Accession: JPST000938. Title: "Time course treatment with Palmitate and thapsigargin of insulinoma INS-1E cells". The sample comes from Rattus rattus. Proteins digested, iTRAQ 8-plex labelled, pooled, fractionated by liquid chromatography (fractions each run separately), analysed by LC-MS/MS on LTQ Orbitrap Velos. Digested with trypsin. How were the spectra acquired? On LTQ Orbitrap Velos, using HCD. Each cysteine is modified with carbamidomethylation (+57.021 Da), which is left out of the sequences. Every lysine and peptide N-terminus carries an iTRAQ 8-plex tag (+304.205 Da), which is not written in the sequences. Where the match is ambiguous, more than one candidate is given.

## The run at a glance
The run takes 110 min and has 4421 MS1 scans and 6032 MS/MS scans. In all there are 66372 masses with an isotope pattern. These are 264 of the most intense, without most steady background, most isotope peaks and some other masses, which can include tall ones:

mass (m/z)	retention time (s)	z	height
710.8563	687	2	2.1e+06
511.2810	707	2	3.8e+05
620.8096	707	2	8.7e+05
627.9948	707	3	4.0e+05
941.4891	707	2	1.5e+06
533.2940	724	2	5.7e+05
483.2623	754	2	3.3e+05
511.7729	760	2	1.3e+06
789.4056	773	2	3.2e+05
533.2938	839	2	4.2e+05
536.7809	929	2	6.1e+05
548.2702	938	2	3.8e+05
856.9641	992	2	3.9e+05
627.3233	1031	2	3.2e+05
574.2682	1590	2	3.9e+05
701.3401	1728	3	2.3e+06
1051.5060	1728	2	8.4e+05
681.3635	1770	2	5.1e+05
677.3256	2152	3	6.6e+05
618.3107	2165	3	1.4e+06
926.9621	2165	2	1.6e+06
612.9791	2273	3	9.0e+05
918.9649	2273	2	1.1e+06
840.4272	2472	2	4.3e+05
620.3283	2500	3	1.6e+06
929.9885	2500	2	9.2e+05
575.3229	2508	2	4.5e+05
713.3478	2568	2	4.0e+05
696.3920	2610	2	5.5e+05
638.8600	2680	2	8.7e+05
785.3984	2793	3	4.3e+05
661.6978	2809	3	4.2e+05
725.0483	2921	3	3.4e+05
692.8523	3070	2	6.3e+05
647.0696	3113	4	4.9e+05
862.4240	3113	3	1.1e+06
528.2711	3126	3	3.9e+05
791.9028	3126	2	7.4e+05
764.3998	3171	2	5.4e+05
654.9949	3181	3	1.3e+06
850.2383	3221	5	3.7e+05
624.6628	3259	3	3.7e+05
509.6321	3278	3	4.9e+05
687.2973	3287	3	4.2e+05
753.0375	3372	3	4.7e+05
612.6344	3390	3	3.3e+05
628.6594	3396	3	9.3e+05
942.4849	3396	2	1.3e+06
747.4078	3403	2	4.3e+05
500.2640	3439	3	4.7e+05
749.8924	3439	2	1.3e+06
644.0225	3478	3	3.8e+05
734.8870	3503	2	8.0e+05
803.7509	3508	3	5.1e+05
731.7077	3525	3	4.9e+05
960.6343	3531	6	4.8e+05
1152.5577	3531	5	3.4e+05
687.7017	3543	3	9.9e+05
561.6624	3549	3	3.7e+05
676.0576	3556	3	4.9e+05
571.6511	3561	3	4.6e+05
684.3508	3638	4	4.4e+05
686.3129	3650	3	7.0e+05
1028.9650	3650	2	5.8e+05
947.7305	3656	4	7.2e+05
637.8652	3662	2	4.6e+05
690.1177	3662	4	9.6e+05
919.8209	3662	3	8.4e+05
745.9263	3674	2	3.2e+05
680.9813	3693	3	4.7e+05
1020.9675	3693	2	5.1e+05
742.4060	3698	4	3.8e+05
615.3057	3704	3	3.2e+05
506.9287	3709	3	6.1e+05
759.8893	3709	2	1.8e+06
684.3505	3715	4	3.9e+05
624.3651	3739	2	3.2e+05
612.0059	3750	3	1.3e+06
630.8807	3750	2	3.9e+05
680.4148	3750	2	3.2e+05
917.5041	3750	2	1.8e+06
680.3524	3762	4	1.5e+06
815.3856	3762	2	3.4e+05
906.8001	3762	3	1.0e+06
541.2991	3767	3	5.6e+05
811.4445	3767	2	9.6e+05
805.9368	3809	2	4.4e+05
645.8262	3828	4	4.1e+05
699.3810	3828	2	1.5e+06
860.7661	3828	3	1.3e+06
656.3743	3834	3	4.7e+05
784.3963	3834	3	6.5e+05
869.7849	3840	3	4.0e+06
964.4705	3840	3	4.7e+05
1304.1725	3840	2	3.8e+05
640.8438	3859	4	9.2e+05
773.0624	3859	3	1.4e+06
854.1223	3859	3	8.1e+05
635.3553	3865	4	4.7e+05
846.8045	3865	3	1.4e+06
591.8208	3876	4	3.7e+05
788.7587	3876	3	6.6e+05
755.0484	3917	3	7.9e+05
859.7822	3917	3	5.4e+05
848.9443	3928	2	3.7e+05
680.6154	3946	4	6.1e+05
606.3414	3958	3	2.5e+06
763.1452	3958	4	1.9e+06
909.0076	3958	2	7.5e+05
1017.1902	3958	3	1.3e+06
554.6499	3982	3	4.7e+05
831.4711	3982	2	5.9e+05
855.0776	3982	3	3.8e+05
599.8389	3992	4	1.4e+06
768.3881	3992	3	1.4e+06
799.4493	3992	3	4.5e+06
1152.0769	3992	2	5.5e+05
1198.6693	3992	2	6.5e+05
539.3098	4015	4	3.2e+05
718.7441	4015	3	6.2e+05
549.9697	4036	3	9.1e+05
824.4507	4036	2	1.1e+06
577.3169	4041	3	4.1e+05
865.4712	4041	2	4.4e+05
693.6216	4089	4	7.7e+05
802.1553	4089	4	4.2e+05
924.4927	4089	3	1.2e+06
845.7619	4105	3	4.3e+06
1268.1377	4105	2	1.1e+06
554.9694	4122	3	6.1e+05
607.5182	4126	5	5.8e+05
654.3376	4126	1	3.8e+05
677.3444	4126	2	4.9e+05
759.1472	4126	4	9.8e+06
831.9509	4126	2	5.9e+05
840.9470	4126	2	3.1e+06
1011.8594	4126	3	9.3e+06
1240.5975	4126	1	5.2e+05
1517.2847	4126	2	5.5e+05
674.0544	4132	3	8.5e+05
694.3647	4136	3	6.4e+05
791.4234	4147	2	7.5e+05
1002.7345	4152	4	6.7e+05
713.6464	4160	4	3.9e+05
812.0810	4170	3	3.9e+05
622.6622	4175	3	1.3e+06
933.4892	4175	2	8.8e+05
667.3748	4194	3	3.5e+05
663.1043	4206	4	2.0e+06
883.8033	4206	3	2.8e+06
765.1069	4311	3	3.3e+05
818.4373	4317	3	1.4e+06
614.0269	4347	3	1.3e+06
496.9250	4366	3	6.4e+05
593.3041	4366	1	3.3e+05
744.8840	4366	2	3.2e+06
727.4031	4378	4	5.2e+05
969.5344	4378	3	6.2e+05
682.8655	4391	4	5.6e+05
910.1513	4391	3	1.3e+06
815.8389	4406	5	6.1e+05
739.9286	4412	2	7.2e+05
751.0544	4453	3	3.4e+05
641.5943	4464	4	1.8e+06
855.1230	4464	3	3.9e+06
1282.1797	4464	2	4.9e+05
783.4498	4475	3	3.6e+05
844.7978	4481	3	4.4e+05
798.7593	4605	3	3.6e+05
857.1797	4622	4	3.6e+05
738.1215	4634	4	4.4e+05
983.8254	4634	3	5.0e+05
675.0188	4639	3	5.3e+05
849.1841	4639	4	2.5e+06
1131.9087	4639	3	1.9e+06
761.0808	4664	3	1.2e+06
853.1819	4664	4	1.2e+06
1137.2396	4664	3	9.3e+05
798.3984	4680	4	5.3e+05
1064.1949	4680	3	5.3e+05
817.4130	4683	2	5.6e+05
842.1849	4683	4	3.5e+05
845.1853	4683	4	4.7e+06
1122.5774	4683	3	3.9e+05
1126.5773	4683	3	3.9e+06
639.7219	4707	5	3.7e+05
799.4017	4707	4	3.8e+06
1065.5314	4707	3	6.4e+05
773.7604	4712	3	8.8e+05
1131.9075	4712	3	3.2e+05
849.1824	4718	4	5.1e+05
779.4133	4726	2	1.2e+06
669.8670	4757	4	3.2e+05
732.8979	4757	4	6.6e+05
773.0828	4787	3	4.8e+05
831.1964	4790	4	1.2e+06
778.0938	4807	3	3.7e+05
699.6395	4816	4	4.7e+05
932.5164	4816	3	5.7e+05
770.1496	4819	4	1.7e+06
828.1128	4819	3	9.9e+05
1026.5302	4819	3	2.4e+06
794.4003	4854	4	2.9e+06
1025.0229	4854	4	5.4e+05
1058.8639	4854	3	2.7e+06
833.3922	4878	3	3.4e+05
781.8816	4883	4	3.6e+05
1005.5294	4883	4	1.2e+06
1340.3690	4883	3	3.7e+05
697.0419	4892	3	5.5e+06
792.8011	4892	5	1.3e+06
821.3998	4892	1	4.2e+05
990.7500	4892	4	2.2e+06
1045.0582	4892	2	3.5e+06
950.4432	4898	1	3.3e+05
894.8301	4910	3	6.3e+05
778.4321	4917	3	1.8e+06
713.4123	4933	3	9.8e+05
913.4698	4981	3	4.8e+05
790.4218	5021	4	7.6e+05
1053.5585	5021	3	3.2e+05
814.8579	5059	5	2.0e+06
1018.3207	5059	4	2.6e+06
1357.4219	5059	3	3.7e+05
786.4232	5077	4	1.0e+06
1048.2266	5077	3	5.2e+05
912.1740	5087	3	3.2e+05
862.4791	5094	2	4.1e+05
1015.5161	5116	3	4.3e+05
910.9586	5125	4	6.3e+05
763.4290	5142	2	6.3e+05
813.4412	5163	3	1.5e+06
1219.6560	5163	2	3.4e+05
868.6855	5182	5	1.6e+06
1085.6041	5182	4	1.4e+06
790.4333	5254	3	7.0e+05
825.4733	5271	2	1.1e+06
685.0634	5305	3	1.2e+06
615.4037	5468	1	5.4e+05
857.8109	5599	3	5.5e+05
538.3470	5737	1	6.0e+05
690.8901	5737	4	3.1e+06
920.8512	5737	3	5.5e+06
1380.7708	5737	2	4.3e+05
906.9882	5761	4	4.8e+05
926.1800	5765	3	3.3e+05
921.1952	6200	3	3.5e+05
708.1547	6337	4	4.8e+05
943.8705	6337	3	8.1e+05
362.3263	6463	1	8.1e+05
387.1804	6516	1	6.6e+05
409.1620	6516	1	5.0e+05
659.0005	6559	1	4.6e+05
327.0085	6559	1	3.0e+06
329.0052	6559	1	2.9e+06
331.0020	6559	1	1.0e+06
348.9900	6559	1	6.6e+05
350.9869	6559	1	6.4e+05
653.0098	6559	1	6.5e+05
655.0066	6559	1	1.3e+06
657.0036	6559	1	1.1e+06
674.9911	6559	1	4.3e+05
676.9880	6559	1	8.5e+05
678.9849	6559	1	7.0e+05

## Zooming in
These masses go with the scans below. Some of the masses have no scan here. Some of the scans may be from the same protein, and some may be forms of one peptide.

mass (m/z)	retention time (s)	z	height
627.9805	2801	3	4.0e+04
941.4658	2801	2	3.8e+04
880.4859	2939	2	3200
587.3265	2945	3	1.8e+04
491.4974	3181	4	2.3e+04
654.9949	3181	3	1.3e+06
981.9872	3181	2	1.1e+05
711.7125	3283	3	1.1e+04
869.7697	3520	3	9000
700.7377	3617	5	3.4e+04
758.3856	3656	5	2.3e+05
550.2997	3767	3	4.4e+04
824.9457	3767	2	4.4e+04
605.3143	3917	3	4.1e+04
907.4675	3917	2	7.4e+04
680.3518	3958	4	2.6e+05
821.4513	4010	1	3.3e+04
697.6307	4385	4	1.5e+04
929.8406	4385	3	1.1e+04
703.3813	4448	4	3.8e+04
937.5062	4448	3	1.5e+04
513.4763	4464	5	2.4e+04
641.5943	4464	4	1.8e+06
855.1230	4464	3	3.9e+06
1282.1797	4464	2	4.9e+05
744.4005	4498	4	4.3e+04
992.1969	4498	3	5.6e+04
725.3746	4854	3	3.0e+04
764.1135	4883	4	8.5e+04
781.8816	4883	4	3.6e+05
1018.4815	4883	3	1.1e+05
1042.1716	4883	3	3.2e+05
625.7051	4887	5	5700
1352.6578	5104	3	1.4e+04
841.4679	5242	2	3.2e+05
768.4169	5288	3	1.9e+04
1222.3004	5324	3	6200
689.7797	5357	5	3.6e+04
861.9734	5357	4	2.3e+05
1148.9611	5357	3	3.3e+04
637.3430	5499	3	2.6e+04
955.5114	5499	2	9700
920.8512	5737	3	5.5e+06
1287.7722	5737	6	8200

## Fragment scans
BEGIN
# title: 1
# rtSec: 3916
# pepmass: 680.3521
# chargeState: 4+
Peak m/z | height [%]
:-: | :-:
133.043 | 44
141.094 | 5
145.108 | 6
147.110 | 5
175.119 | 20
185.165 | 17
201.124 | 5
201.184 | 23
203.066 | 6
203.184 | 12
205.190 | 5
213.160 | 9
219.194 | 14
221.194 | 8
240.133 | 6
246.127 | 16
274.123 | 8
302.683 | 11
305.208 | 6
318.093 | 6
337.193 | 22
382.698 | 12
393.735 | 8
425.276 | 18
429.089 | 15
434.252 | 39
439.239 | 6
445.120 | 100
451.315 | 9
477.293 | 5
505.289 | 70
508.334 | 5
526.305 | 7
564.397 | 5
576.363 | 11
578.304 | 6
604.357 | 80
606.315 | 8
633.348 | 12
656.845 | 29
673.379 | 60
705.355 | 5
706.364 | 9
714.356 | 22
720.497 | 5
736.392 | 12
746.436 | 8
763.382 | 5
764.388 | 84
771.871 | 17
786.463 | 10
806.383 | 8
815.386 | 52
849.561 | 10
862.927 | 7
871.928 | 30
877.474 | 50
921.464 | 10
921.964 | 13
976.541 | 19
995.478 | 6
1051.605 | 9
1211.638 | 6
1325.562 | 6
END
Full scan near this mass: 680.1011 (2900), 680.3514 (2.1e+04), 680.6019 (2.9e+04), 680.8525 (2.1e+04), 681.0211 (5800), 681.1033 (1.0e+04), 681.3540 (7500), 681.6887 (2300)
Assignment: EAVCIVLSDDTCSDEKIR 0.99
Fragment assignments:
133.043 → imm(C(cam))
175.119 → y1
185.165 → int. IV-28
201.124 → int. LS
203.066 → int. SD
213.160 → int. IV
246.127 → int. CI-28
274.123 → int. CI
305.208 → cleaved tag
318.093 → int. SDD
425.276 → y4^2
434.252 → b1
477.293 → a2
505.289 → b2
526.305 → y6^2
576.363 → a3
604.357 → b3
606.315 → y7^2
656.845 → y8^2
705.355 → y9-18^2
714.356 → y9^2
720.497 → y3
736.392 → a4
764.388 → b4
771.871 → y10^2
806.383 → y11-18^2
815.386 → y11^2
862.927 → y12-18^2
871.928 → y12^2
877.474 → b5
921.464 → y13^2
921.964 → y13^2 M+1
976.541 → b6
1051.605 → y6
1211.638 → y7

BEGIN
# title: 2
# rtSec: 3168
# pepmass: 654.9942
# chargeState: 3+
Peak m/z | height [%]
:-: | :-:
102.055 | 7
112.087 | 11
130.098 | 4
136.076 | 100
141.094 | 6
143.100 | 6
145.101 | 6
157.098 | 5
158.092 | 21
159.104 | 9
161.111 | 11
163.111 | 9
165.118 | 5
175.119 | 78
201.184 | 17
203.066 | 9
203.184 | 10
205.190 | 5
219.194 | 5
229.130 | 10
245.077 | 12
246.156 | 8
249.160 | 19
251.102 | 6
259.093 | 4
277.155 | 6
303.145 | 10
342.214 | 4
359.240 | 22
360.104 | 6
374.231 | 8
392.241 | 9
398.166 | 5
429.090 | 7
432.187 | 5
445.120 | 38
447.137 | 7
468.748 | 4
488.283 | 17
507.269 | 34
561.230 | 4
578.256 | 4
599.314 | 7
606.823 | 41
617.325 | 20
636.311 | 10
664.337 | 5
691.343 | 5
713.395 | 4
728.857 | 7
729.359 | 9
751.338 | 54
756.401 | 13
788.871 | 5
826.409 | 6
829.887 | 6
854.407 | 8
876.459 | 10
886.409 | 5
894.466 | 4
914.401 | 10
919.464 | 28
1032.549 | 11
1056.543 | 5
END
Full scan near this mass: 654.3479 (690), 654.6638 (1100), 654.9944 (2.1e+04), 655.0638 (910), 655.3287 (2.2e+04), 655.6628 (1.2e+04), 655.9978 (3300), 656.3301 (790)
Assignment: SDEDYLYREELAR 0.99
Fragment assignments:
102.055 → imm(E)
112.087 → imm(R-17)
136.076 → imm(Y)
158.092 → y1-17
175.119 → y1
229.130 → y2-17
245.077 → int. DE
246.156 → y2
249.160 → int. YL-28
259.093 → int. EE
277.155 → int. YL
342.214 → y3-17
359.240 → y3
360.104 → int. DED
392.241 → b1
468.748 → y7^2
488.283 → y4
507.269 → b2
578.256 → int. YREE
599.314 → y5-18
606.823 → y9^2
617.325 → y5
636.311 → b3
664.337 → y10^2
728.857 → y11^2
729.359 → y11^2 M+1
751.338 → b4
756.401 → y6-17
886.409 → b12-17^2
914.401 → b5
919.464 → y7-17
1032.549 → y8-17

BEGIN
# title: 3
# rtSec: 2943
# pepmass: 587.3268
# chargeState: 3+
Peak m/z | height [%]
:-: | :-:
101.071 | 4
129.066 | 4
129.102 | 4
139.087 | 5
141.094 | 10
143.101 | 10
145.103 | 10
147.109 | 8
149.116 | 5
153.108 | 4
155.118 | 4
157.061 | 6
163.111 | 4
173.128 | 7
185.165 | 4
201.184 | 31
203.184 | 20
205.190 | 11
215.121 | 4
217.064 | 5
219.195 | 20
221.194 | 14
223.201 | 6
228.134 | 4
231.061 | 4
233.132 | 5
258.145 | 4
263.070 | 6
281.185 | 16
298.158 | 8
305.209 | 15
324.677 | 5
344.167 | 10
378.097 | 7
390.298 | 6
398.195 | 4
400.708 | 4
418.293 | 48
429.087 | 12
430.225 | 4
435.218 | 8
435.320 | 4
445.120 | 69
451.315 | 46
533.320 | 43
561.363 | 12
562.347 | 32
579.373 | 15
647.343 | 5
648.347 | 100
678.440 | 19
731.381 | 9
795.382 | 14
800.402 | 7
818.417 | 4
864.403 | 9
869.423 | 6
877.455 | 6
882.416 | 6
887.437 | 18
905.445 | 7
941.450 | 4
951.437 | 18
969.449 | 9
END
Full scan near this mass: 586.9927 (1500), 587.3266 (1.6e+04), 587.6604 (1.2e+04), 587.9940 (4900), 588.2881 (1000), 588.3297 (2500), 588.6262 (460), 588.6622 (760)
Assignment: LDDM(+15.99)SSIVQK 0.99
Fragment assignments:
101.071 → imm(Q)
228.134 → int. VQ
231.061 → int. DD
263.070 → int. DM(+15.99)
305.209 → cleaved tag
378.097 → int. DDM(+15.99)
390.298 → a1
418.293 → b1
451.315 → y1
533.320 → b2
561.363 → y2-18
562.347 → y2-17
579.373 → y2
648.347 → b3
678.440 → y3
731.381 → b4-64
795.382 → b4
818.417 → b5-64
864.403 → b5-18
882.416 → b5
905.445 → b6-64
941.450 → a6
951.437 → b6-18
969.449 → b6

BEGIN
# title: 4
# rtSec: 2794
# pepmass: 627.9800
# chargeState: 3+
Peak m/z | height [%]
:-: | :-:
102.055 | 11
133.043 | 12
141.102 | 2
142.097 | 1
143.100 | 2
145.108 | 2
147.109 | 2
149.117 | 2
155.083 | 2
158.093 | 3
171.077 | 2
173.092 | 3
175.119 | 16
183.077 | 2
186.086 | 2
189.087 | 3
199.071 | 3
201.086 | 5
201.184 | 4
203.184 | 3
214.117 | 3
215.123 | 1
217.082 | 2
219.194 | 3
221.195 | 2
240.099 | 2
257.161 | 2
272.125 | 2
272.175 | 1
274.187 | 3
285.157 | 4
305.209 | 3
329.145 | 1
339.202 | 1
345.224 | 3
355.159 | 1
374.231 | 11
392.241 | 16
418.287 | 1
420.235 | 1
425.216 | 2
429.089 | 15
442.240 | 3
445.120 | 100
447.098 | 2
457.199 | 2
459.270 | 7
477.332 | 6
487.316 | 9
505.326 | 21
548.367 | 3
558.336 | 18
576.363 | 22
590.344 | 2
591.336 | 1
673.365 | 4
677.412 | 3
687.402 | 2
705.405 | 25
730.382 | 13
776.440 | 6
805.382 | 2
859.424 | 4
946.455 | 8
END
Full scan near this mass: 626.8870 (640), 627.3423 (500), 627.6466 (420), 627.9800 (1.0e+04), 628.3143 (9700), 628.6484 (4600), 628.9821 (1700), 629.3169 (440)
Assignment: SLAEACSEGDVNAVR 0.99
Fragment assignments:
102.055 → imm(E)
133.043 → imm(C(cam))
158.093 → y1-17
173.092 → int. AE-28
175.119 → y1
183.077 → int. AE-18
186.086 → int. NA
189.087 → int. SE-28
199.071 → int. SE-18
201.086 → int. AE
214.117 → int. VN
217.082 → int. SE
257.161 → y2-17
272.125 → int. AEA
274.187 → y2
285.157 → int. VNA
305.209 → cleaved tag
329.145 → int. DVN
345.224 → y3
392.241 → b1
442.240 → y4-17
459.270 → y4
477.332 → a2
487.316 → b2-18
505.326 → b2
548.367 → a3
558.336 → y5
576.363 → b3
673.365 → y6
677.412 → a4
687.402 → b4-18
705.405 → b4
730.382 → y7
776.440 → b5
859.424 → y8
946.455 → y9

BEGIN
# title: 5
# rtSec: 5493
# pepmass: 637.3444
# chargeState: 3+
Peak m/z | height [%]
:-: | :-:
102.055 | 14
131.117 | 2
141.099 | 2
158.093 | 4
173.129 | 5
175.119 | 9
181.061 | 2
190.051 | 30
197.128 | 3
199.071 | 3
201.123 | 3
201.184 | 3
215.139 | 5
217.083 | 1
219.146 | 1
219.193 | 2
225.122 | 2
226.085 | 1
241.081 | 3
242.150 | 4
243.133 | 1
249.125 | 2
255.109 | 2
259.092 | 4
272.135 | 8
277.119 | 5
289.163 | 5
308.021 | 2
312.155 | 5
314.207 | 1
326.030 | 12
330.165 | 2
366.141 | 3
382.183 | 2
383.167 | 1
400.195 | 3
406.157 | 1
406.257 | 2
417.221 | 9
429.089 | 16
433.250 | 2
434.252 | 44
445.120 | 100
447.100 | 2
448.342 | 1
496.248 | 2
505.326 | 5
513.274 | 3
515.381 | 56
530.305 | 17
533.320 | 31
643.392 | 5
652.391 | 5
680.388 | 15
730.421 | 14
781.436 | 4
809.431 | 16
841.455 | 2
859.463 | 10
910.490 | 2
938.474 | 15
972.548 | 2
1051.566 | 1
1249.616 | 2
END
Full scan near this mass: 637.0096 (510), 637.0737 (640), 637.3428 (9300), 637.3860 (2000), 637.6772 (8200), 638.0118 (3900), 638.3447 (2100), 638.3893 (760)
Assignment: EVFEEIESILQNR 0.99
Fragment assignments:
102.055 → imm(E)
158.093 → y1-17
173.129 → int. SI-28
175.119 → y1
199.071 → int. ES-18
201.123 → int. SI
215.139 → int. EI-28
217.083 → int. ES
225.122 → int. EI-18
241.081 → int. EE-18
242.150 → int. LQ
243.133 → int. EI
249.125 → int. FE-28
259.092 → int. EE
272.135 → y2-17
277.119 → int. FE
289.163 → y2
312.155 → int. IES-18
314.207 → int. SIL
330.165 → int. IES
400.195 → y3-17
406.157 → int. FEE
406.257 → a1
417.221 → y3
434.252 → b1
505.326 → a2
513.274 → y4-17
530.305 → y4
533.320 → b2
643.392 → y5
652.391 → a3
680.388 → b3
730.421 → y6
781.436 → a4
809.431 → b4
841.455 → y7-18
859.463 → y7
910.490 → a5
938.474 → b5
972.548 → y8
1051.566 → b6
1249.616 → b8-18

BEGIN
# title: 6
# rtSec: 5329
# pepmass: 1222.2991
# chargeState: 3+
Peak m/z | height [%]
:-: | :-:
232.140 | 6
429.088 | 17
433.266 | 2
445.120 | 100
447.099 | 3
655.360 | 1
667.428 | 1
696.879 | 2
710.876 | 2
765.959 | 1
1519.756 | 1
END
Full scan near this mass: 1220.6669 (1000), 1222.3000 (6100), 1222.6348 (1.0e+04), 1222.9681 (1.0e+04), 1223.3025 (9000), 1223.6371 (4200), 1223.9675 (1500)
Assignment: QAERLFENQLNGPESIVNIGDVLFTGTADGR 0.60
Fragment assignments:
232.140 → y2
433.266 → b1
710.876 → b9^2

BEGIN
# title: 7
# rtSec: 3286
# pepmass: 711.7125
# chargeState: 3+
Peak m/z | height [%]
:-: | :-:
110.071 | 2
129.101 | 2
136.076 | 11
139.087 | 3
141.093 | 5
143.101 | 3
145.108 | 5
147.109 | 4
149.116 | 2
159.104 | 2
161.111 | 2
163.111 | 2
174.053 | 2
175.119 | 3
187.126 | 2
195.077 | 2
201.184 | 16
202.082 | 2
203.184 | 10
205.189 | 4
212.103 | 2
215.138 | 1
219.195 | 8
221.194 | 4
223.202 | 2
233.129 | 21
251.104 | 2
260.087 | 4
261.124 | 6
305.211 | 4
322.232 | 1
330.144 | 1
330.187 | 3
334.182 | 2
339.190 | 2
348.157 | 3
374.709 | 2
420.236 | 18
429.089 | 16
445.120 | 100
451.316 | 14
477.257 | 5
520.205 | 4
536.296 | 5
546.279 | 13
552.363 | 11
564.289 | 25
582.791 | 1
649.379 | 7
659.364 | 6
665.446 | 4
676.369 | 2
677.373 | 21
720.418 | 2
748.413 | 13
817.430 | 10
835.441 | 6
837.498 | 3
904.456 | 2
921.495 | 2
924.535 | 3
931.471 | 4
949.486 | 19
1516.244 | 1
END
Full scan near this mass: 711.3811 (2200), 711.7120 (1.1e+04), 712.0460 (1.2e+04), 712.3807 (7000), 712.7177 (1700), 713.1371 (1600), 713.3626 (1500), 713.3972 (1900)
Assignment: DGSLASNPYSGDLTK 0.99
Fragment assignments:
136.076 → imm(Y)
202.082 → int. SN
212.103 → int. NP
215.138 → int. LT
233.129 → int. PY-28
251.104 → int. YS
260.087 → int. SGD
261.124 → int. PY
305.211 → cleaved tag
330.144 → int. PYS-18
348.157 → int. PYS
420.236 → b1
451.316 → y1
477.257 → b2
520.205 → int. PYSGD
536.296 → a3
546.279 → b3-18
552.363 → y2
564.289 → b3
649.379 → a4
659.364 → b4-18
665.446 → y3
677.373 → b4
720.418 → a5
748.413 → b5
817.430 → b6-18
835.441 → b6
837.498 → y5
921.495 → a7
924.535 → y6
931.471 → b7-18
949.486 → b7

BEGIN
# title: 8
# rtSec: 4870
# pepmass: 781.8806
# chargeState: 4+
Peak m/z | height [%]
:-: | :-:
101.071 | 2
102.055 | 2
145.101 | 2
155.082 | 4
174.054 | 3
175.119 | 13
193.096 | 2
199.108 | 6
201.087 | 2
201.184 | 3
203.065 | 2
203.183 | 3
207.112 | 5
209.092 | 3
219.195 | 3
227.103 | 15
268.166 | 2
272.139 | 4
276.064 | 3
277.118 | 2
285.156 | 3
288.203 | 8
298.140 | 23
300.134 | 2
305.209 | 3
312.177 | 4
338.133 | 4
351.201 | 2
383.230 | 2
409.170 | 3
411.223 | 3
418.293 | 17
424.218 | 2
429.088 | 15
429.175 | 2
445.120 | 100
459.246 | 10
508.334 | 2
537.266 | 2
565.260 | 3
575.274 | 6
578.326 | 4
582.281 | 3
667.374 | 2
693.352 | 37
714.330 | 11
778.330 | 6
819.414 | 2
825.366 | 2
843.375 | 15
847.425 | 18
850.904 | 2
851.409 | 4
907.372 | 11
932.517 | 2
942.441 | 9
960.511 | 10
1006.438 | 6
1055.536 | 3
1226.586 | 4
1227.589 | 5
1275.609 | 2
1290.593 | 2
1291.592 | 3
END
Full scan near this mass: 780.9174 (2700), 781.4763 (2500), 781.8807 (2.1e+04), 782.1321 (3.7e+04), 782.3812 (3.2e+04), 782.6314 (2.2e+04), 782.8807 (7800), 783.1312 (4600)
Assignment: ICDPGLTSFEPEALGNLVEGM(+15.99)DFHR 0.99
Fragment assignments:
102.055 → imm(E)
175.119 → y1
268.166 → int. PGL
285.156 → int. LGN
298.140 → int. PEA
305.209 → cleaved tag
312.177 → y2
411.223 → int. PEAL
418.293 → b1
459.246 → y3
578.326 → b2
582.281 → int. PEALGN
693.352 → b3
714.330 → y6-64
778.330 → y6
843.375 → y7-64
847.425 → b5
850.904 → y15^2
851.409 → y15^2 M+1
907.372 → y7
932.517 → a6
942.441 → y8-64
960.511 → b6
1006.438 → y8
1055.536 → y9-64
1226.586 → y11-64
1227.589 → y11-64 M+1
1290.593 → y11
1291.592 → y11 M+1

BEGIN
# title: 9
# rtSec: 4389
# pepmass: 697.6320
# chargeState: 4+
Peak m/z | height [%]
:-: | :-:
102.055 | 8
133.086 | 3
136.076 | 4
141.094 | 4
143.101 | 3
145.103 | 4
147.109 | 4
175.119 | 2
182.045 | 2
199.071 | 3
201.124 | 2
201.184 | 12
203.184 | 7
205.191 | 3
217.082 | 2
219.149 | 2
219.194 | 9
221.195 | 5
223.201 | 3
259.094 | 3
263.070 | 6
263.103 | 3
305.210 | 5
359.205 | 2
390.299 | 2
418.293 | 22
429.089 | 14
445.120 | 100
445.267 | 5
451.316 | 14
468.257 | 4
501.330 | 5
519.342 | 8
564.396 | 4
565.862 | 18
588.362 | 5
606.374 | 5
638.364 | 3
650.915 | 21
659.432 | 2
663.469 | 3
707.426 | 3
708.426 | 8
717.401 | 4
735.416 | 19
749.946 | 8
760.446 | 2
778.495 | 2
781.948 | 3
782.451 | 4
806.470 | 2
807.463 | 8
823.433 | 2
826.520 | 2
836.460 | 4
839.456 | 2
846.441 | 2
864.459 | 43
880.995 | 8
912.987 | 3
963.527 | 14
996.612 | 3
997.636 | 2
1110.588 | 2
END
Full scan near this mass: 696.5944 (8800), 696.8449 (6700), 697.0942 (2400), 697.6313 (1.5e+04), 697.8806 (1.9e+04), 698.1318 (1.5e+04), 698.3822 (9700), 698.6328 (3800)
Assignment: LTSEEVFDM(+15.99)DGIPRVDVLK 0.99
Fragment assignments:
102.055 → imm(E)
199.071 → int. SE-18
217.082 → int. SE
259.094 → int. EE
263.070 → int. DM(+15.99)
263.103 → int. FD
305.210 → cleaved tag
390.299 → a1
418.293 → b1
451.316 → y1
468.257 → int. PRVD
501.330 → b2-18
519.342 → b2
564.396 → y2
565.862 → y7^2
588.362 → b3-18
606.374 → b3
650.915 → y9^2
663.469 → y3
707.426 → a4
708.426 → y10^2
717.401 → b4-18
735.416 → b4
749.946 → y11-64^2
778.495 → y4
781.948 → y11^2
782.451 → y11^2 M+1
807.463 → y12-64^2
836.460 → a5
839.456 → y12^2
846.441 → b5-18
864.459 → b5
880.995 → y13-64^2
912.987 → y13^2
963.527 → b6
1110.588 → b7

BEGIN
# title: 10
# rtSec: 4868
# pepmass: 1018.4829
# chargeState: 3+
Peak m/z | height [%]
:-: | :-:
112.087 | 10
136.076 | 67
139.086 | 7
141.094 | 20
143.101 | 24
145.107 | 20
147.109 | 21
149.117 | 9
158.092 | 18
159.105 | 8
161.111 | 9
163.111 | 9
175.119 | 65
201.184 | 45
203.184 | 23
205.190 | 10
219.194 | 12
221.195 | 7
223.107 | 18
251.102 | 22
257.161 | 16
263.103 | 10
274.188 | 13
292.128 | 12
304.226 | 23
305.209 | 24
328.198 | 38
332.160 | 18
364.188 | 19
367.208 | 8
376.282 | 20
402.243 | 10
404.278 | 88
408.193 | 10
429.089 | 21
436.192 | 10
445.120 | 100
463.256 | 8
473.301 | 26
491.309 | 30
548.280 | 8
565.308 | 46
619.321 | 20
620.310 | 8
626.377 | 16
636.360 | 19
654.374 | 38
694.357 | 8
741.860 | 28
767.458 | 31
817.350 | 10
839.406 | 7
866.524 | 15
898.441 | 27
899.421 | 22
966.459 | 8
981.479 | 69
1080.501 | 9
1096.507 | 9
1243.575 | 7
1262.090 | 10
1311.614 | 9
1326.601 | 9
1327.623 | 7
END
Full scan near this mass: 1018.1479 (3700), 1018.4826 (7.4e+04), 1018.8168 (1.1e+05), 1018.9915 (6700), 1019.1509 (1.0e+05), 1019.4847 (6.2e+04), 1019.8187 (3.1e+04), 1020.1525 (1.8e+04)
Assignment: VSYLVFDEADRM(+15.99)FDM(+15.99)GFEYQVR 0.99
Fragment assignments:
112.087 → imm(R-17)
136.076 → imm(Y)
158.092 → y1-17
175.119 → y1
223.107 → int. SY-28
251.102 → int. SY
257.161 → y2-17
263.103 → int. FD
274.188 → y2
292.128 → int. YQ
305.209 → cleaved tag
364.188 → int. SYL
376.282 → a1
402.243 → y3
404.278 → b1
463.256 → int. SYLV
473.301 → b2-18
491.309 → b2
548.280 → y4-17
565.308 → y4
626.377 → a3
636.360 → b3-18
654.374 → b3
694.357 → y5
767.458 → b4
866.524 → b5
898.441 → y7
981.479 → y8-64
1096.507 → y9-64
1243.575 → y10-64
1326.601 → b19^2

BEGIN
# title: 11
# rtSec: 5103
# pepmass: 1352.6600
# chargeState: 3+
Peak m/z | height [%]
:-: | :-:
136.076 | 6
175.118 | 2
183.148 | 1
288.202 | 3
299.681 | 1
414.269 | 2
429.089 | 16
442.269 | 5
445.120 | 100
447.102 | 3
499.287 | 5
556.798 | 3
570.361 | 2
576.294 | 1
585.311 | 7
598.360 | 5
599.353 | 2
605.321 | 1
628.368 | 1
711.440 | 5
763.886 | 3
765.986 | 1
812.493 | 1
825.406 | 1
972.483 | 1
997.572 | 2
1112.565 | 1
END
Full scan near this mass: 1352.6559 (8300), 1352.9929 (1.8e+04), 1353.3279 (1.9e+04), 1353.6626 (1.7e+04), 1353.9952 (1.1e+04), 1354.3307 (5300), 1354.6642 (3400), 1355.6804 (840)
Assignment: HGVITGQDGIEDYFTLYADVPLNNM(+15.99)FGYSTELR 0.90
Fragment assignments:
136.076 → imm(Y)
175.118 → y1
288.202 → y2
299.681 → b3^2
414.269 → a1
442.269 → b1
499.287 → b2
556.798 → b8^2
570.361 → a3
576.294 → b9-18^2
585.311 → b9^2
598.360 → b3
599.353 → b3 M+1
605.321 → y5
711.440 → b4
763.886 → b12^2
812.493 → b5
825.406 → y7
972.483 → y8
997.572 → b7

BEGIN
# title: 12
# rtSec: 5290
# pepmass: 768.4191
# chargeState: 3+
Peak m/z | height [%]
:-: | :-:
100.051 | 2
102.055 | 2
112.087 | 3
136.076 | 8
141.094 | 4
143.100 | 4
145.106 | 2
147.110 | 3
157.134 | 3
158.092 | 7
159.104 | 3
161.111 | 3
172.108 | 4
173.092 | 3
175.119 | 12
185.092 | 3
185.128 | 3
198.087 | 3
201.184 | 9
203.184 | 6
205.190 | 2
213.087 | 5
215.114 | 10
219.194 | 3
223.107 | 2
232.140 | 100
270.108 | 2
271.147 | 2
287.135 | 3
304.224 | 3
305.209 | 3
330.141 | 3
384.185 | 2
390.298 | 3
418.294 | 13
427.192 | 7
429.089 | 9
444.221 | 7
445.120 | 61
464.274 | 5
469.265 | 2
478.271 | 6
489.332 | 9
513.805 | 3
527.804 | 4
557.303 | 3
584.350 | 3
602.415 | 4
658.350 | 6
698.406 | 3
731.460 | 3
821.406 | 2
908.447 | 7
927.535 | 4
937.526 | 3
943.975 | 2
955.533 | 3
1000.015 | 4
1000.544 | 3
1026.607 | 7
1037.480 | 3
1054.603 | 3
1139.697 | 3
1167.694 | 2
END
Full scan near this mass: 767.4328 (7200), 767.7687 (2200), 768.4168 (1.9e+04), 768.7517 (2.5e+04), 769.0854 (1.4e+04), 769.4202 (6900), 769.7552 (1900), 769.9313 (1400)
Assignment: LALETTVLVESYTLPDGR with a sodium ion in place of a proton (+21.982 Da) (unlocalised) 0.90
Fragment assignments:
102.055 → imm(E)
112.087 → imm(R-17)
136.076 → imm(Y)
157.134 → int. AL-28
158.092 → y1-17
175.119 → y1
185.092 → int. PD-28
185.128 → int. AL
213.087 → int. PD
215.114 → y2-17
232.140 → y2
270.108 → int. PDG
305.209 → cleaved tag
330.141 → y3-17
390.298 → a1
418.294 → b1
427.192 → y4-17
444.221 → y4
489.332 → b2
557.303 → y5
602.415 → b3
658.350 → y6
821.406 → y7
908.447 → y8
927.535 → a6
937.526 → b6-18
955.533 → b6
1026.607 → a7
1037.480 → y9
1054.603 → b7
1139.697 → a8
1167.694 → b8

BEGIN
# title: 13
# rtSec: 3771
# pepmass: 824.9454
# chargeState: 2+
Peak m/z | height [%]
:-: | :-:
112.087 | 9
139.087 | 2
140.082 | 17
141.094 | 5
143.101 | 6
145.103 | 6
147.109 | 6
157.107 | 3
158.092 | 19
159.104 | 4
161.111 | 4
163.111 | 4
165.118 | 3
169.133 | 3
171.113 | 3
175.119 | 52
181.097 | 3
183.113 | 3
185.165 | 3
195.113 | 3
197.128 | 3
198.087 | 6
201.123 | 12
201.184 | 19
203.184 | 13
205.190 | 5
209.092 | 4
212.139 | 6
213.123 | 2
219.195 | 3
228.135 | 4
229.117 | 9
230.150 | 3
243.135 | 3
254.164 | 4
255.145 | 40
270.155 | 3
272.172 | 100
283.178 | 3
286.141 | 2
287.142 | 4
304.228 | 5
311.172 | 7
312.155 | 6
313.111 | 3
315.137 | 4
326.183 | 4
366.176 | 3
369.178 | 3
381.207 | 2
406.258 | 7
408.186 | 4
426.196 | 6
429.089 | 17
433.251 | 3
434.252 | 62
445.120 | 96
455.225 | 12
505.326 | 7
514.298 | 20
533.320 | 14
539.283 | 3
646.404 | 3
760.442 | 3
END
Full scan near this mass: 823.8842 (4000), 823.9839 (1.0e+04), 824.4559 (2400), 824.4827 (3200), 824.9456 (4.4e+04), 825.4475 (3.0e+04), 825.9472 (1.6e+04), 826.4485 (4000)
Assignment: EVIGGM(+15.99)LDLEPR 0.99
Fragment assignments:
112.087 → imm(R-17)
157.107 → y1-18
158.092 → y1-17
171.113 → int. IG
175.119 → y1
201.123 → int. LD-28
228.135 → int. IGG
229.117 → int. LD
243.135 → int. LE
254.164 → y2-18
255.145 → y2-17
272.172 → y2
406.258 → a1
434.252 → b1
505.326 → a2
514.298 → y4
533.320 → b2
646.404 → b3
760.442 → b5

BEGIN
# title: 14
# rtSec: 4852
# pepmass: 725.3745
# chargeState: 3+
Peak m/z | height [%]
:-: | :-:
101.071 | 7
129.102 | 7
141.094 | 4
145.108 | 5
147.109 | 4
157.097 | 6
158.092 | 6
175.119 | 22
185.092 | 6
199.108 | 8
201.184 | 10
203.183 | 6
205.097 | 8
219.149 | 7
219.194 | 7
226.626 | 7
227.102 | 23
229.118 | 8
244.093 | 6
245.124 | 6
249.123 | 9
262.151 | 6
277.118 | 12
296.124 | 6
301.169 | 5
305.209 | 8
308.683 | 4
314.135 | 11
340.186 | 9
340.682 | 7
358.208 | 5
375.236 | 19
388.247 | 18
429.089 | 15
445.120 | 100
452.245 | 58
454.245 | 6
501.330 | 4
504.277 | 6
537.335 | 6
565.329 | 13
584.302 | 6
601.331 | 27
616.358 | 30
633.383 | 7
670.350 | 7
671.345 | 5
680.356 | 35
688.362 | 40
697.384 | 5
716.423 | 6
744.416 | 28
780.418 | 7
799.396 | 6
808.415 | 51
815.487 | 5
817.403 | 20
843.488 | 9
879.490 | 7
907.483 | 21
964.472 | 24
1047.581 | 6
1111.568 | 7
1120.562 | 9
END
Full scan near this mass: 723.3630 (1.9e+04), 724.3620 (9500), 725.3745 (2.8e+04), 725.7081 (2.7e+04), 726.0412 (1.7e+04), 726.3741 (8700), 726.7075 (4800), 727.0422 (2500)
Assignment: M(+15.99)IDQVFGVFESPELSR 0.99
Fragment assignments:
101.071 → imm(Q)
129.102 → int. GV-28
157.097 → int. GV
158.092 → y1-17
175.119 → y1
185.092 → int. SP
199.108 → int. PE-28
205.097 → int. FG
227.102 → int. PE
229.118 → int. ID
244.093 → int. DQ
245.124 → y2-17
249.123 → int. FE-28
262.151 → y2
277.118 → int. FE
296.124 → int. ESP-18
301.169 → y5^2
305.209 → cleaved tag
314.135 → int. ESP
340.186 → int. PEL
358.208 → y3-17
375.236 → y3
452.245 → b1
501.330 → b2-64
504.277 → y4
537.335 → a2
565.329 → b2
584.302 → y5-17
601.331 → y5
616.358 → b3-64
670.350 → y6-18
671.345 → y6-18 M+1
680.356 → b3
688.362 → y6
744.416 → b4-64
780.418 → a4
799.396 → y7-18
808.415 → b4
817.403 → y7
843.488 → b5-64
879.490 → a5
907.483 → b5
964.472 → y8
1047.581 → b7-64
1111.568 → b7
1120.562 → y10

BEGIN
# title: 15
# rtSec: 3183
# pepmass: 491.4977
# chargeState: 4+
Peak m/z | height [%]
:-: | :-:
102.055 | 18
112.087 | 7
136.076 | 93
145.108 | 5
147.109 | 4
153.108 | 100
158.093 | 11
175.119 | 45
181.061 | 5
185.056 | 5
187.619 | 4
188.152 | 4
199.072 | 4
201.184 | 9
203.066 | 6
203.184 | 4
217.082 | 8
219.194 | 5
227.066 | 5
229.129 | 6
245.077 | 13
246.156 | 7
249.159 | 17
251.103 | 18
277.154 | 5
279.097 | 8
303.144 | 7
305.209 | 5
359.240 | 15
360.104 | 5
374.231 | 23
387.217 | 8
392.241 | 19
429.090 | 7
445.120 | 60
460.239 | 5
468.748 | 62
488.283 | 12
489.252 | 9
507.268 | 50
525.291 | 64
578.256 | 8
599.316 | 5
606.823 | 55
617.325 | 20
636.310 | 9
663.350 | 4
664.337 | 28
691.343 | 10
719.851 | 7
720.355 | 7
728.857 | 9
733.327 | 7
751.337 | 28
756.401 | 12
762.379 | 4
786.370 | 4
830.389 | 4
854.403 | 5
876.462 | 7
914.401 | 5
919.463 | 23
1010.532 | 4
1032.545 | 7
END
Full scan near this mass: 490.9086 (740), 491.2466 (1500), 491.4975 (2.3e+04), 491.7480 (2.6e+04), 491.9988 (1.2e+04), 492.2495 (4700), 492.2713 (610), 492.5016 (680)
The same neutral mass as scan 2, at another charge and at about the same time. Recurring here: that scan's y2, y3, y4, y5, y7^2, y9^2, y10^2 and y11^2.
Assignment: SDEDYLYREELAR 0.99
Fragment assignments:
102.055 → imm(E)
112.087 → imm(R-17)
136.076 → imm(Y)
158.093 → y1-17
175.119 → y1
217.082 → int. DE-28
227.066 → int. DE-18
229.129 → y2-17
245.077 → int. DE
246.156 → y2
249.159 → int. YL-28
251.103 → int. DY-28
277.154 → int. YL
279.097 → int. DY
305.209 → cleaved tag
359.240 → y3
360.104 → int. DED
387.217 → y6^2
392.241 → b1
460.239 → y7-17^2
468.748 → y7^2
488.283 → y4
507.268 → b2
525.291 → y8^2
578.256 → int. YREE
599.316 → y5-18
606.823 → y9^2
617.325 → y5
636.310 → b3
664.337 → y10^2
719.851 → y11-18^2
720.355 → y11-18^2 M+1
728.857 → y11^2
733.327 → b4-18
751.337 → b4
756.401 → y6-17
786.370 → y12^2
914.401 → b5
919.463 → y7-17
1032.545 → y8-17

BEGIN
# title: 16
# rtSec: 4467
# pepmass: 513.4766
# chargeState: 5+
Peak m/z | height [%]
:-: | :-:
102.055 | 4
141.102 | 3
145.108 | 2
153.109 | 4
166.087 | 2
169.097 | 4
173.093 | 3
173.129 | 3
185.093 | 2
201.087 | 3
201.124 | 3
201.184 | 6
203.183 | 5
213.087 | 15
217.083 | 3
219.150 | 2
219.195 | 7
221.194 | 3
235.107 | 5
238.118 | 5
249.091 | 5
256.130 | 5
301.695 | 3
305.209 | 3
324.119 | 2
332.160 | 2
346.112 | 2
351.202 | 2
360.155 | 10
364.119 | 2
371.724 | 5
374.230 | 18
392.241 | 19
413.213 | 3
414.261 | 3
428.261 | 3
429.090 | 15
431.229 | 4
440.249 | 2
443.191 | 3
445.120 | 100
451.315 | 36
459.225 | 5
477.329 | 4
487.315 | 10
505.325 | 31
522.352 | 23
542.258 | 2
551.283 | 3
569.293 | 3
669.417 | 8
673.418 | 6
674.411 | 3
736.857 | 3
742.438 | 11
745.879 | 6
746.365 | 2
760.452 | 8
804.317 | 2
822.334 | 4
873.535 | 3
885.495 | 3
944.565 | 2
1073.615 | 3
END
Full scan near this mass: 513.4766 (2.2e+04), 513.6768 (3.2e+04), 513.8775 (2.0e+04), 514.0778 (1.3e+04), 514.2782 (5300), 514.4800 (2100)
Assignment: SLPASLAEPDFVM(+15.99)TDFAK 0.99
Fragment assignments:
102.055 → imm(E)
238.118 → int. PAS-18
256.130 → int. PAS
305.209 → cleaved tag
360.155 → int. PDF
364.119 → int. M(+15.99)TD
392.241 → b1
440.249 → int. PASLA
451.315 → y1
459.225 → int. PDFV
477.329 → a2
487.315 → b2-18
505.325 → b2
522.352 → y2
569.293 → int. PASLAE
669.417 → y3
673.418 → b4
674.411 → b4 M+1
736.857 → y10-18^2
742.438 → b5-18
745.879 → y10^2
760.452 → b5
873.535 → b6
885.495 → y5
944.565 → b7
1073.615 → b8

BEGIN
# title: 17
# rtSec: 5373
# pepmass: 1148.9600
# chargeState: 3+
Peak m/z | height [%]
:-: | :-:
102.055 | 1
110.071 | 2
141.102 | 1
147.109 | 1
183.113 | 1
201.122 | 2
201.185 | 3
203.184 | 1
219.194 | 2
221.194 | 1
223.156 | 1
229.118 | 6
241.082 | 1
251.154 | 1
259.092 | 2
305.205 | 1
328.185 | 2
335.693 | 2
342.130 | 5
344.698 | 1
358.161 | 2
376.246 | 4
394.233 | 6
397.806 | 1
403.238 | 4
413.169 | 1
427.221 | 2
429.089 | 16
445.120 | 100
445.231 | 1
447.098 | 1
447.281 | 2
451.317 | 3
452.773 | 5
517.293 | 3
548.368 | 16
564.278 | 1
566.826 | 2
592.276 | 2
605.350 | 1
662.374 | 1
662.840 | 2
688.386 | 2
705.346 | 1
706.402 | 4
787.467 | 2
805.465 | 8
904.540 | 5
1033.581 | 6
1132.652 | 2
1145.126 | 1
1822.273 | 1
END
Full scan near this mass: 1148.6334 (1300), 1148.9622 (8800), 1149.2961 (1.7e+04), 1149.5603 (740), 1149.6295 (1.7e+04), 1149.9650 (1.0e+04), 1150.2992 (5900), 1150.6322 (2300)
Assignment: AAGTTVVEVEEIVDIGSFAPEDIHIPK 0.90
Fragment assignments:
102.055 → imm(E)
110.071 → imm(H)
328.185 → int. VVE
342.130 → int. PED
358.161 → int. EVE
376.246 → b1
413.169 → int. APED
447.281 → b2
451.317 → y1
548.368 → y2
592.276 → int. PEDIH
605.350 → b4
662.374 → y9^2
688.386 → b5-18
705.346 → int. PEDIHI
706.402 → b5
787.467 → b6-18
805.465 → b6
904.540 → b7
1033.581 → b8
1132.652 → b9

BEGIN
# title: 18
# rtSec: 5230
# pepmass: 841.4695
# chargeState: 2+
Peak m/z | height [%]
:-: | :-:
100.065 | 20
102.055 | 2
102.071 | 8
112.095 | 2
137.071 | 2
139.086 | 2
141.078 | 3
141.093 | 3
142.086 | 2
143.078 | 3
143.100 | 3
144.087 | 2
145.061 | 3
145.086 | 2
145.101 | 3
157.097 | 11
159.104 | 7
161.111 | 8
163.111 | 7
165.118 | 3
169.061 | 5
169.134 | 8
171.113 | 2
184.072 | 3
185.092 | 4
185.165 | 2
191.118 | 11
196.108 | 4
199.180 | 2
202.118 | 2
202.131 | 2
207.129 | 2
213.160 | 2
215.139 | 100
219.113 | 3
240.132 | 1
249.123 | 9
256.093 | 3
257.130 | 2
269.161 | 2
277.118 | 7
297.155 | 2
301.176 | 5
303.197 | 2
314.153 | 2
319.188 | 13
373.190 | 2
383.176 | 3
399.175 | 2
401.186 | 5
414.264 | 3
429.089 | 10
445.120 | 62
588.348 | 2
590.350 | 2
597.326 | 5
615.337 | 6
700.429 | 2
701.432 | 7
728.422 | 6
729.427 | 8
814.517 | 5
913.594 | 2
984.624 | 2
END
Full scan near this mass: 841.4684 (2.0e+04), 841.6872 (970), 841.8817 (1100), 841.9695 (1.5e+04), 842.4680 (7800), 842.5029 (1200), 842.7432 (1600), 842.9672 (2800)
Assignment: GPRGGGIRMPSHR 0.60
Fragment assignments:
701.432 → a5
729.427 → b5

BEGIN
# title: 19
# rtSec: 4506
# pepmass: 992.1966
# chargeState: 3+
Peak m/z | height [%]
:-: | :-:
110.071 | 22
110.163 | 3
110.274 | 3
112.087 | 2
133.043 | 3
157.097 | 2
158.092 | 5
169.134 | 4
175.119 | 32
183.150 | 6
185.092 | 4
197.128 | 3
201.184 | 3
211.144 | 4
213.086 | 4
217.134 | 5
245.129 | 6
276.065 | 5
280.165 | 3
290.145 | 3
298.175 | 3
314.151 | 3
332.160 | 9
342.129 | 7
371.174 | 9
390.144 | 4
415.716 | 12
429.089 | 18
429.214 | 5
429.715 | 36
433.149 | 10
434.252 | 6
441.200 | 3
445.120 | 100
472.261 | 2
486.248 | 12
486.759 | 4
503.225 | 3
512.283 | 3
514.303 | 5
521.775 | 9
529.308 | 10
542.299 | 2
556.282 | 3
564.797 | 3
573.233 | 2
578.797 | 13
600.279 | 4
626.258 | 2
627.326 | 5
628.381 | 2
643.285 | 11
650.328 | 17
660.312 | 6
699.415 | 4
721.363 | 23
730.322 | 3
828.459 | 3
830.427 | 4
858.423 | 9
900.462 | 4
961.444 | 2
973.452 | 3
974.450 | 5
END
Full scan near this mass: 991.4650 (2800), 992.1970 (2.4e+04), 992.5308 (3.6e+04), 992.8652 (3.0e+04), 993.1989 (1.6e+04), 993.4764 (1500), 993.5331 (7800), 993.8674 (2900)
Assignment: ETDAHLANPVLPDEVLQEAVPGSIR 0.99
Fragment assignments:
110.071 → imm(H)
112.087 → imm(R-17)
158.092 → y1-17
169.134 → int. PV-28
175.119 → y1
183.150 → int. LP-28
185.092 → int. PD-28
197.128 → int. PV
211.144 → int. LP
213.086 → int. PD
342.129 → int. PDE
429.715 → b5^2
434.252 → b1
441.200 → int. PDEV
486.248 → b6^2
512.283 → y5-17
521.775 → b7^2
529.308 → y5
578.797 → b8^2
627.326 → b9^2
628.381 → y6
650.328 → b3
699.415 → y7
721.363 → b4
828.459 → y8
830.427 → b13-18^2
858.423 → b5

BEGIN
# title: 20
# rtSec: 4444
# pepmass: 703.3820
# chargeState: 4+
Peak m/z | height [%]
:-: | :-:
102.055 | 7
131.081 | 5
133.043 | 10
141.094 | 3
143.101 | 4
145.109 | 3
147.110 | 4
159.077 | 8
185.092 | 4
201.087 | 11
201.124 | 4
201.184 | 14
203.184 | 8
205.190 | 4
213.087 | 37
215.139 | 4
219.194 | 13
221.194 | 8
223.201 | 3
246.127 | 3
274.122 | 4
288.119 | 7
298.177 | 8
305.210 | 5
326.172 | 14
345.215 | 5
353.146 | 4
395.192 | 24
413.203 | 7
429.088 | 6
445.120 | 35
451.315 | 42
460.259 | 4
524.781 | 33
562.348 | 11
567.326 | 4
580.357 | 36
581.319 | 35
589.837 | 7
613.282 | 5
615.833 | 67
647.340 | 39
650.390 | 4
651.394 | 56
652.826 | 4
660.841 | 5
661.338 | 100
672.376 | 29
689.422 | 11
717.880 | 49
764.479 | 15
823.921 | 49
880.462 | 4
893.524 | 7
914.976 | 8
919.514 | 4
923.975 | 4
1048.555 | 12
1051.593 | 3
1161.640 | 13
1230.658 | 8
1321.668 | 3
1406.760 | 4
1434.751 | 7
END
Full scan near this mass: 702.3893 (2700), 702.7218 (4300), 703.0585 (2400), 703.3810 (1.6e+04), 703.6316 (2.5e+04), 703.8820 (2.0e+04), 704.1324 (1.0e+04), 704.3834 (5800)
Assignment: RLDTEELCLPDISAEIAEK 0.99
Fragment assignments:
102.055 → imm(E)
131.081 → int. SA-28
133.043 → imm(C(cam))
159.077 → int. SA
185.092 → int. PD-28
201.087 → int. AE
201.124 → int. IS
213.087 → int. PD
246.127 → int. LC-28
274.122 → int. LC
288.119 → int. SAE
305.210 → cleaved tag
326.172 → int. LPD
345.215 → b3^2
413.203 → int. PDIS
451.315 → y1
460.259 → b5^2
524.781 → b6^2
562.348 → y2-18
580.357 → y2
581.319 → b7^2
613.282 → int. PDISAE
651.394 → y3
652.826 → b8-17^2
661.338 → b8^2
689.422 → b3
717.880 → b9^2
764.479 → y4
823.921 → b11^2
880.462 → b12^2
893.524 → y5
914.976 → b13-18^2
919.514 → b5
923.975 → b13^2
1048.555 → b6
1051.593 → y7
1161.640 → b7
1321.668 → b8
1406.760 → a9
1434.751 → b9

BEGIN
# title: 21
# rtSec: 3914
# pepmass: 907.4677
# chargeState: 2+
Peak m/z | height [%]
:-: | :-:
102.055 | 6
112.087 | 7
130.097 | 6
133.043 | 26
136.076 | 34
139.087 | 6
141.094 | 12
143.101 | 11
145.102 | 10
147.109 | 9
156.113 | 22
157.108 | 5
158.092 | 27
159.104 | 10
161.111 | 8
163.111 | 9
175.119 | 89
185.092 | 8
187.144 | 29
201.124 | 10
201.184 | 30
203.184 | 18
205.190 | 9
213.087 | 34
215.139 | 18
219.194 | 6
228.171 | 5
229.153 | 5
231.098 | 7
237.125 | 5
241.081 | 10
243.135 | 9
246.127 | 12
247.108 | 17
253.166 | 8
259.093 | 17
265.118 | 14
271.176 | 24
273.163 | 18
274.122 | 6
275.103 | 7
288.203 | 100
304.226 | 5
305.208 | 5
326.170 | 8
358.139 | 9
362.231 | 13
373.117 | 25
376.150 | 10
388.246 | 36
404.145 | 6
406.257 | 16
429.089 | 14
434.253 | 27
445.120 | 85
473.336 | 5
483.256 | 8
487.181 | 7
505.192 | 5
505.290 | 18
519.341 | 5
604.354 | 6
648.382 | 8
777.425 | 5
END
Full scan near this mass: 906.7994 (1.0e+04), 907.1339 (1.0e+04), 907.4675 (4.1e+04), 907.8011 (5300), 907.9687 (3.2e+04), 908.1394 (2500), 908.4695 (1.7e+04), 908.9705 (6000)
Assignment: TIEEYTICPDLR 0.99
Fragment assignments:
102.055 → imm(E)
112.087 → imm(R-17)
133.043 → imm(C(cam))
136.076 → imm(Y)
157.108 → y1-18
158.092 → y1-17
175.119 → y1
271.176 → y2-17
288.203 → y2
305.208 → cleaved tag
326.170 → int. PDL
373.117 → int. CPD
406.257 → b1
483.256 → y4-17
519.341 → b2
648.382 → b3
777.425 → b4

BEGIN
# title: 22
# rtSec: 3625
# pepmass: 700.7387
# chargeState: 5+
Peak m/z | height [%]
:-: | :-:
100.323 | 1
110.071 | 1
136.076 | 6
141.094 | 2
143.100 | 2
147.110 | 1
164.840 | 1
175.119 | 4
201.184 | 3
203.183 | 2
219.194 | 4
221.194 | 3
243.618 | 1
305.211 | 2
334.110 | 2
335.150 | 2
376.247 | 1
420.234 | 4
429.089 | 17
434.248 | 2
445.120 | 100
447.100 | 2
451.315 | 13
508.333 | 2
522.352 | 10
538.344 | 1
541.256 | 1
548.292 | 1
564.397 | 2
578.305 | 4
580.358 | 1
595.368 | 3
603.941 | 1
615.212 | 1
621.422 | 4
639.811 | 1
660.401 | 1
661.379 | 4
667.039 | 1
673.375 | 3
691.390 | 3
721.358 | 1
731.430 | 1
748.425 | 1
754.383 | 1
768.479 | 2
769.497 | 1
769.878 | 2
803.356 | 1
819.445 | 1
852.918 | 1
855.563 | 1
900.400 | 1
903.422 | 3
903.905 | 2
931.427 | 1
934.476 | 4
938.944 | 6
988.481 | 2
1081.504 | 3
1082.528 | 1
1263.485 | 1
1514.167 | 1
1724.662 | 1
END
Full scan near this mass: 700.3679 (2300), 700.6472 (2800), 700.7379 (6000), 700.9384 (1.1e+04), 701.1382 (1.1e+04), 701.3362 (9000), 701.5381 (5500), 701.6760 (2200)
Assignment: unknown

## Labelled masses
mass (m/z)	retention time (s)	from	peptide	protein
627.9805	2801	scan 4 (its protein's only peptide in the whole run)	SLAEACSEGDVNAVR	a variant or close relative of Ankhd1 (rests on one peptide)
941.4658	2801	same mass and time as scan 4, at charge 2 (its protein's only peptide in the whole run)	SLAEACSEGDVNAVR	a variant or close relative of Ankhd1 (rests on one peptide)
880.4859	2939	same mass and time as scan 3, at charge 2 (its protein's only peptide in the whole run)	LDDM(+15.99)SSIVQK	Nxf1 (rests on one peptide)
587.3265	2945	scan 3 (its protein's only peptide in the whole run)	LDDM(+15.99)SSIVQK	Nxf1 (rests on one peptide)
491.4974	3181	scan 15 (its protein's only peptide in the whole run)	SDEDYLYREELAR	Por (rests on one peptide)
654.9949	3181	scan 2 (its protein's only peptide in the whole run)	SDEDYLYREELAR	Por (rests on one peptide)
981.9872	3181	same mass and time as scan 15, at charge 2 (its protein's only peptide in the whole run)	SDEDYLYREELAR	Por (rests on one peptide)
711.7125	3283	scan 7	DGSLASNPYSGDLTK	Ubap2l
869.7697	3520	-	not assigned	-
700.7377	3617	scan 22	not assigned	-
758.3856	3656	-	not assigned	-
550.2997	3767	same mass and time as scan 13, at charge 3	EVIGGM(+15.99)LDLEPR	Cwf19l2
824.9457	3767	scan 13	EVIGGM(+15.99)LDLEPR	Cwf19l2
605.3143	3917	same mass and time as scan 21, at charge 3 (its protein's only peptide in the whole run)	TIEEYTICPDLR	Pgm5 (rests on one peptide)
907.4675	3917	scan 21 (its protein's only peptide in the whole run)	TIEEYTICPDLR	Pgm5 (rests on one peptide)
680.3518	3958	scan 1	EAVCIVLSDDTCSDEKIR	Vcp
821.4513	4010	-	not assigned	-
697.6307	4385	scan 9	LTSEEVFDM(+15.99)DGIPRVDVLK	Ppp3cb
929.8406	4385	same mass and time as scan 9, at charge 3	LTSEEVFDM(+15.99)DGIPRVDVLK	Ppp3cb
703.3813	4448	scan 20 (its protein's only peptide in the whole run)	RLDTEELCLPDISAEIAEK	Chka (rests on one peptide)
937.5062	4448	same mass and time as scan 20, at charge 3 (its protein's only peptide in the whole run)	RLDTEELCLPDISAEIAEK	Chka (rests on one peptide)
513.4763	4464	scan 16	SLPASLAEPDFVM(+15.99)TDFAK	Uba1
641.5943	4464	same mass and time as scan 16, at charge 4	SLPASLAEPDFVM(+15.99)TDFAK	Uba1
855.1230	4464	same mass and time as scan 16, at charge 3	SLPASLAEPDFVM(+15.99)TDFAK	Uba1
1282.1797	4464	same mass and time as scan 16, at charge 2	SLPASLAEPDFVM(+15.99)TDFAK	Uba1
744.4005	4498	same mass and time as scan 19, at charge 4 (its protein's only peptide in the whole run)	ETDAHLANPVLPDEVLQEAVPGSIR	Ercc2 (rests on one peptide)
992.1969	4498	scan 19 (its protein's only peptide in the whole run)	ETDAHLANPVLPDEVLQEAVPGSIR	Ercc2 (rests on one peptide)
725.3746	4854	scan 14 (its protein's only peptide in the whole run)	M(+15.99)IDQVFGVFESPELSR	Cep170b (rests on one peptide)
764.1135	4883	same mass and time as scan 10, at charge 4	VSYLVFDEADRM(+15.99)FDM(+15.99)GFEYQVR	Ddx42
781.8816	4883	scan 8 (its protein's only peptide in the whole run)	ICDPGLTSFEPEALGNLVEGM(+15.99)DFHR	Camk2b (rests on one peptide)
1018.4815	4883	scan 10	VSYLVFDEADRM(+15.99)FDM(+15.99)GFEYQVR	Ddx42
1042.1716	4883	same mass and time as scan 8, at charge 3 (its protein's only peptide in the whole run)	ICDPGLTSFEPEALGNLVEGM(+15.99)DFHR	Camk2b (rests on one peptide)
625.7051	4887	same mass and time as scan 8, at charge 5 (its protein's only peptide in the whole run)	ICDPGLTSFEPEALGNLVEGM(+15.99)DFHR	Camk2b (rests on one peptide)
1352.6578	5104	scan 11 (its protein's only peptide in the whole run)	HGVITGQDGIEDYFTLYADVPLNNM(+15.99)FGYSTELR	Gfm1 (rests on one peptide)
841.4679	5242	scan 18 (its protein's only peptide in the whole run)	GPRGGGIRMPSHR (uncertain)	RCG37241 (A6KHS3), if the peptide is right (rests on one peptide)
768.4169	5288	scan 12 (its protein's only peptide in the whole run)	LALETTVLVESYTLPDGR + a sodium ion in place of a proton (+21.982 Da) (site open)	Actr2 (rests on one peptide)
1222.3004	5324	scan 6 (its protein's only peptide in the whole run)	QAERLFENQLNGPESIVNIGDVLFTGTADGR (uncertain)	Apmap, if the peptide is right (rests on one peptide)
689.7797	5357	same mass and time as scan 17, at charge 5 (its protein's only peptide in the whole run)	AAGTTVVEVEEIVDIGSFAPEDIHIPK	Oxct1 (rests on one peptide)
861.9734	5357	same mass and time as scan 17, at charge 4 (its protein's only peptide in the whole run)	AAGTTVVEVEEIVDIGSFAPEDIHIPK	Oxct1 (rests on one peptide)
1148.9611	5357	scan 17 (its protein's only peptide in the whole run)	AAGTTVVEVEEIVDIGSFAPEDIHIPK	Oxct1 (rests on one peptide)
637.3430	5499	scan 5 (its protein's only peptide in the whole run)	EVFEEIESILQNR	Scrn3 (rests on one peptide)
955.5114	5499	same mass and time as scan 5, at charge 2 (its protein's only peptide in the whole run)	EVFEEIESILQNR	Scrn3 (rests on one peptide)
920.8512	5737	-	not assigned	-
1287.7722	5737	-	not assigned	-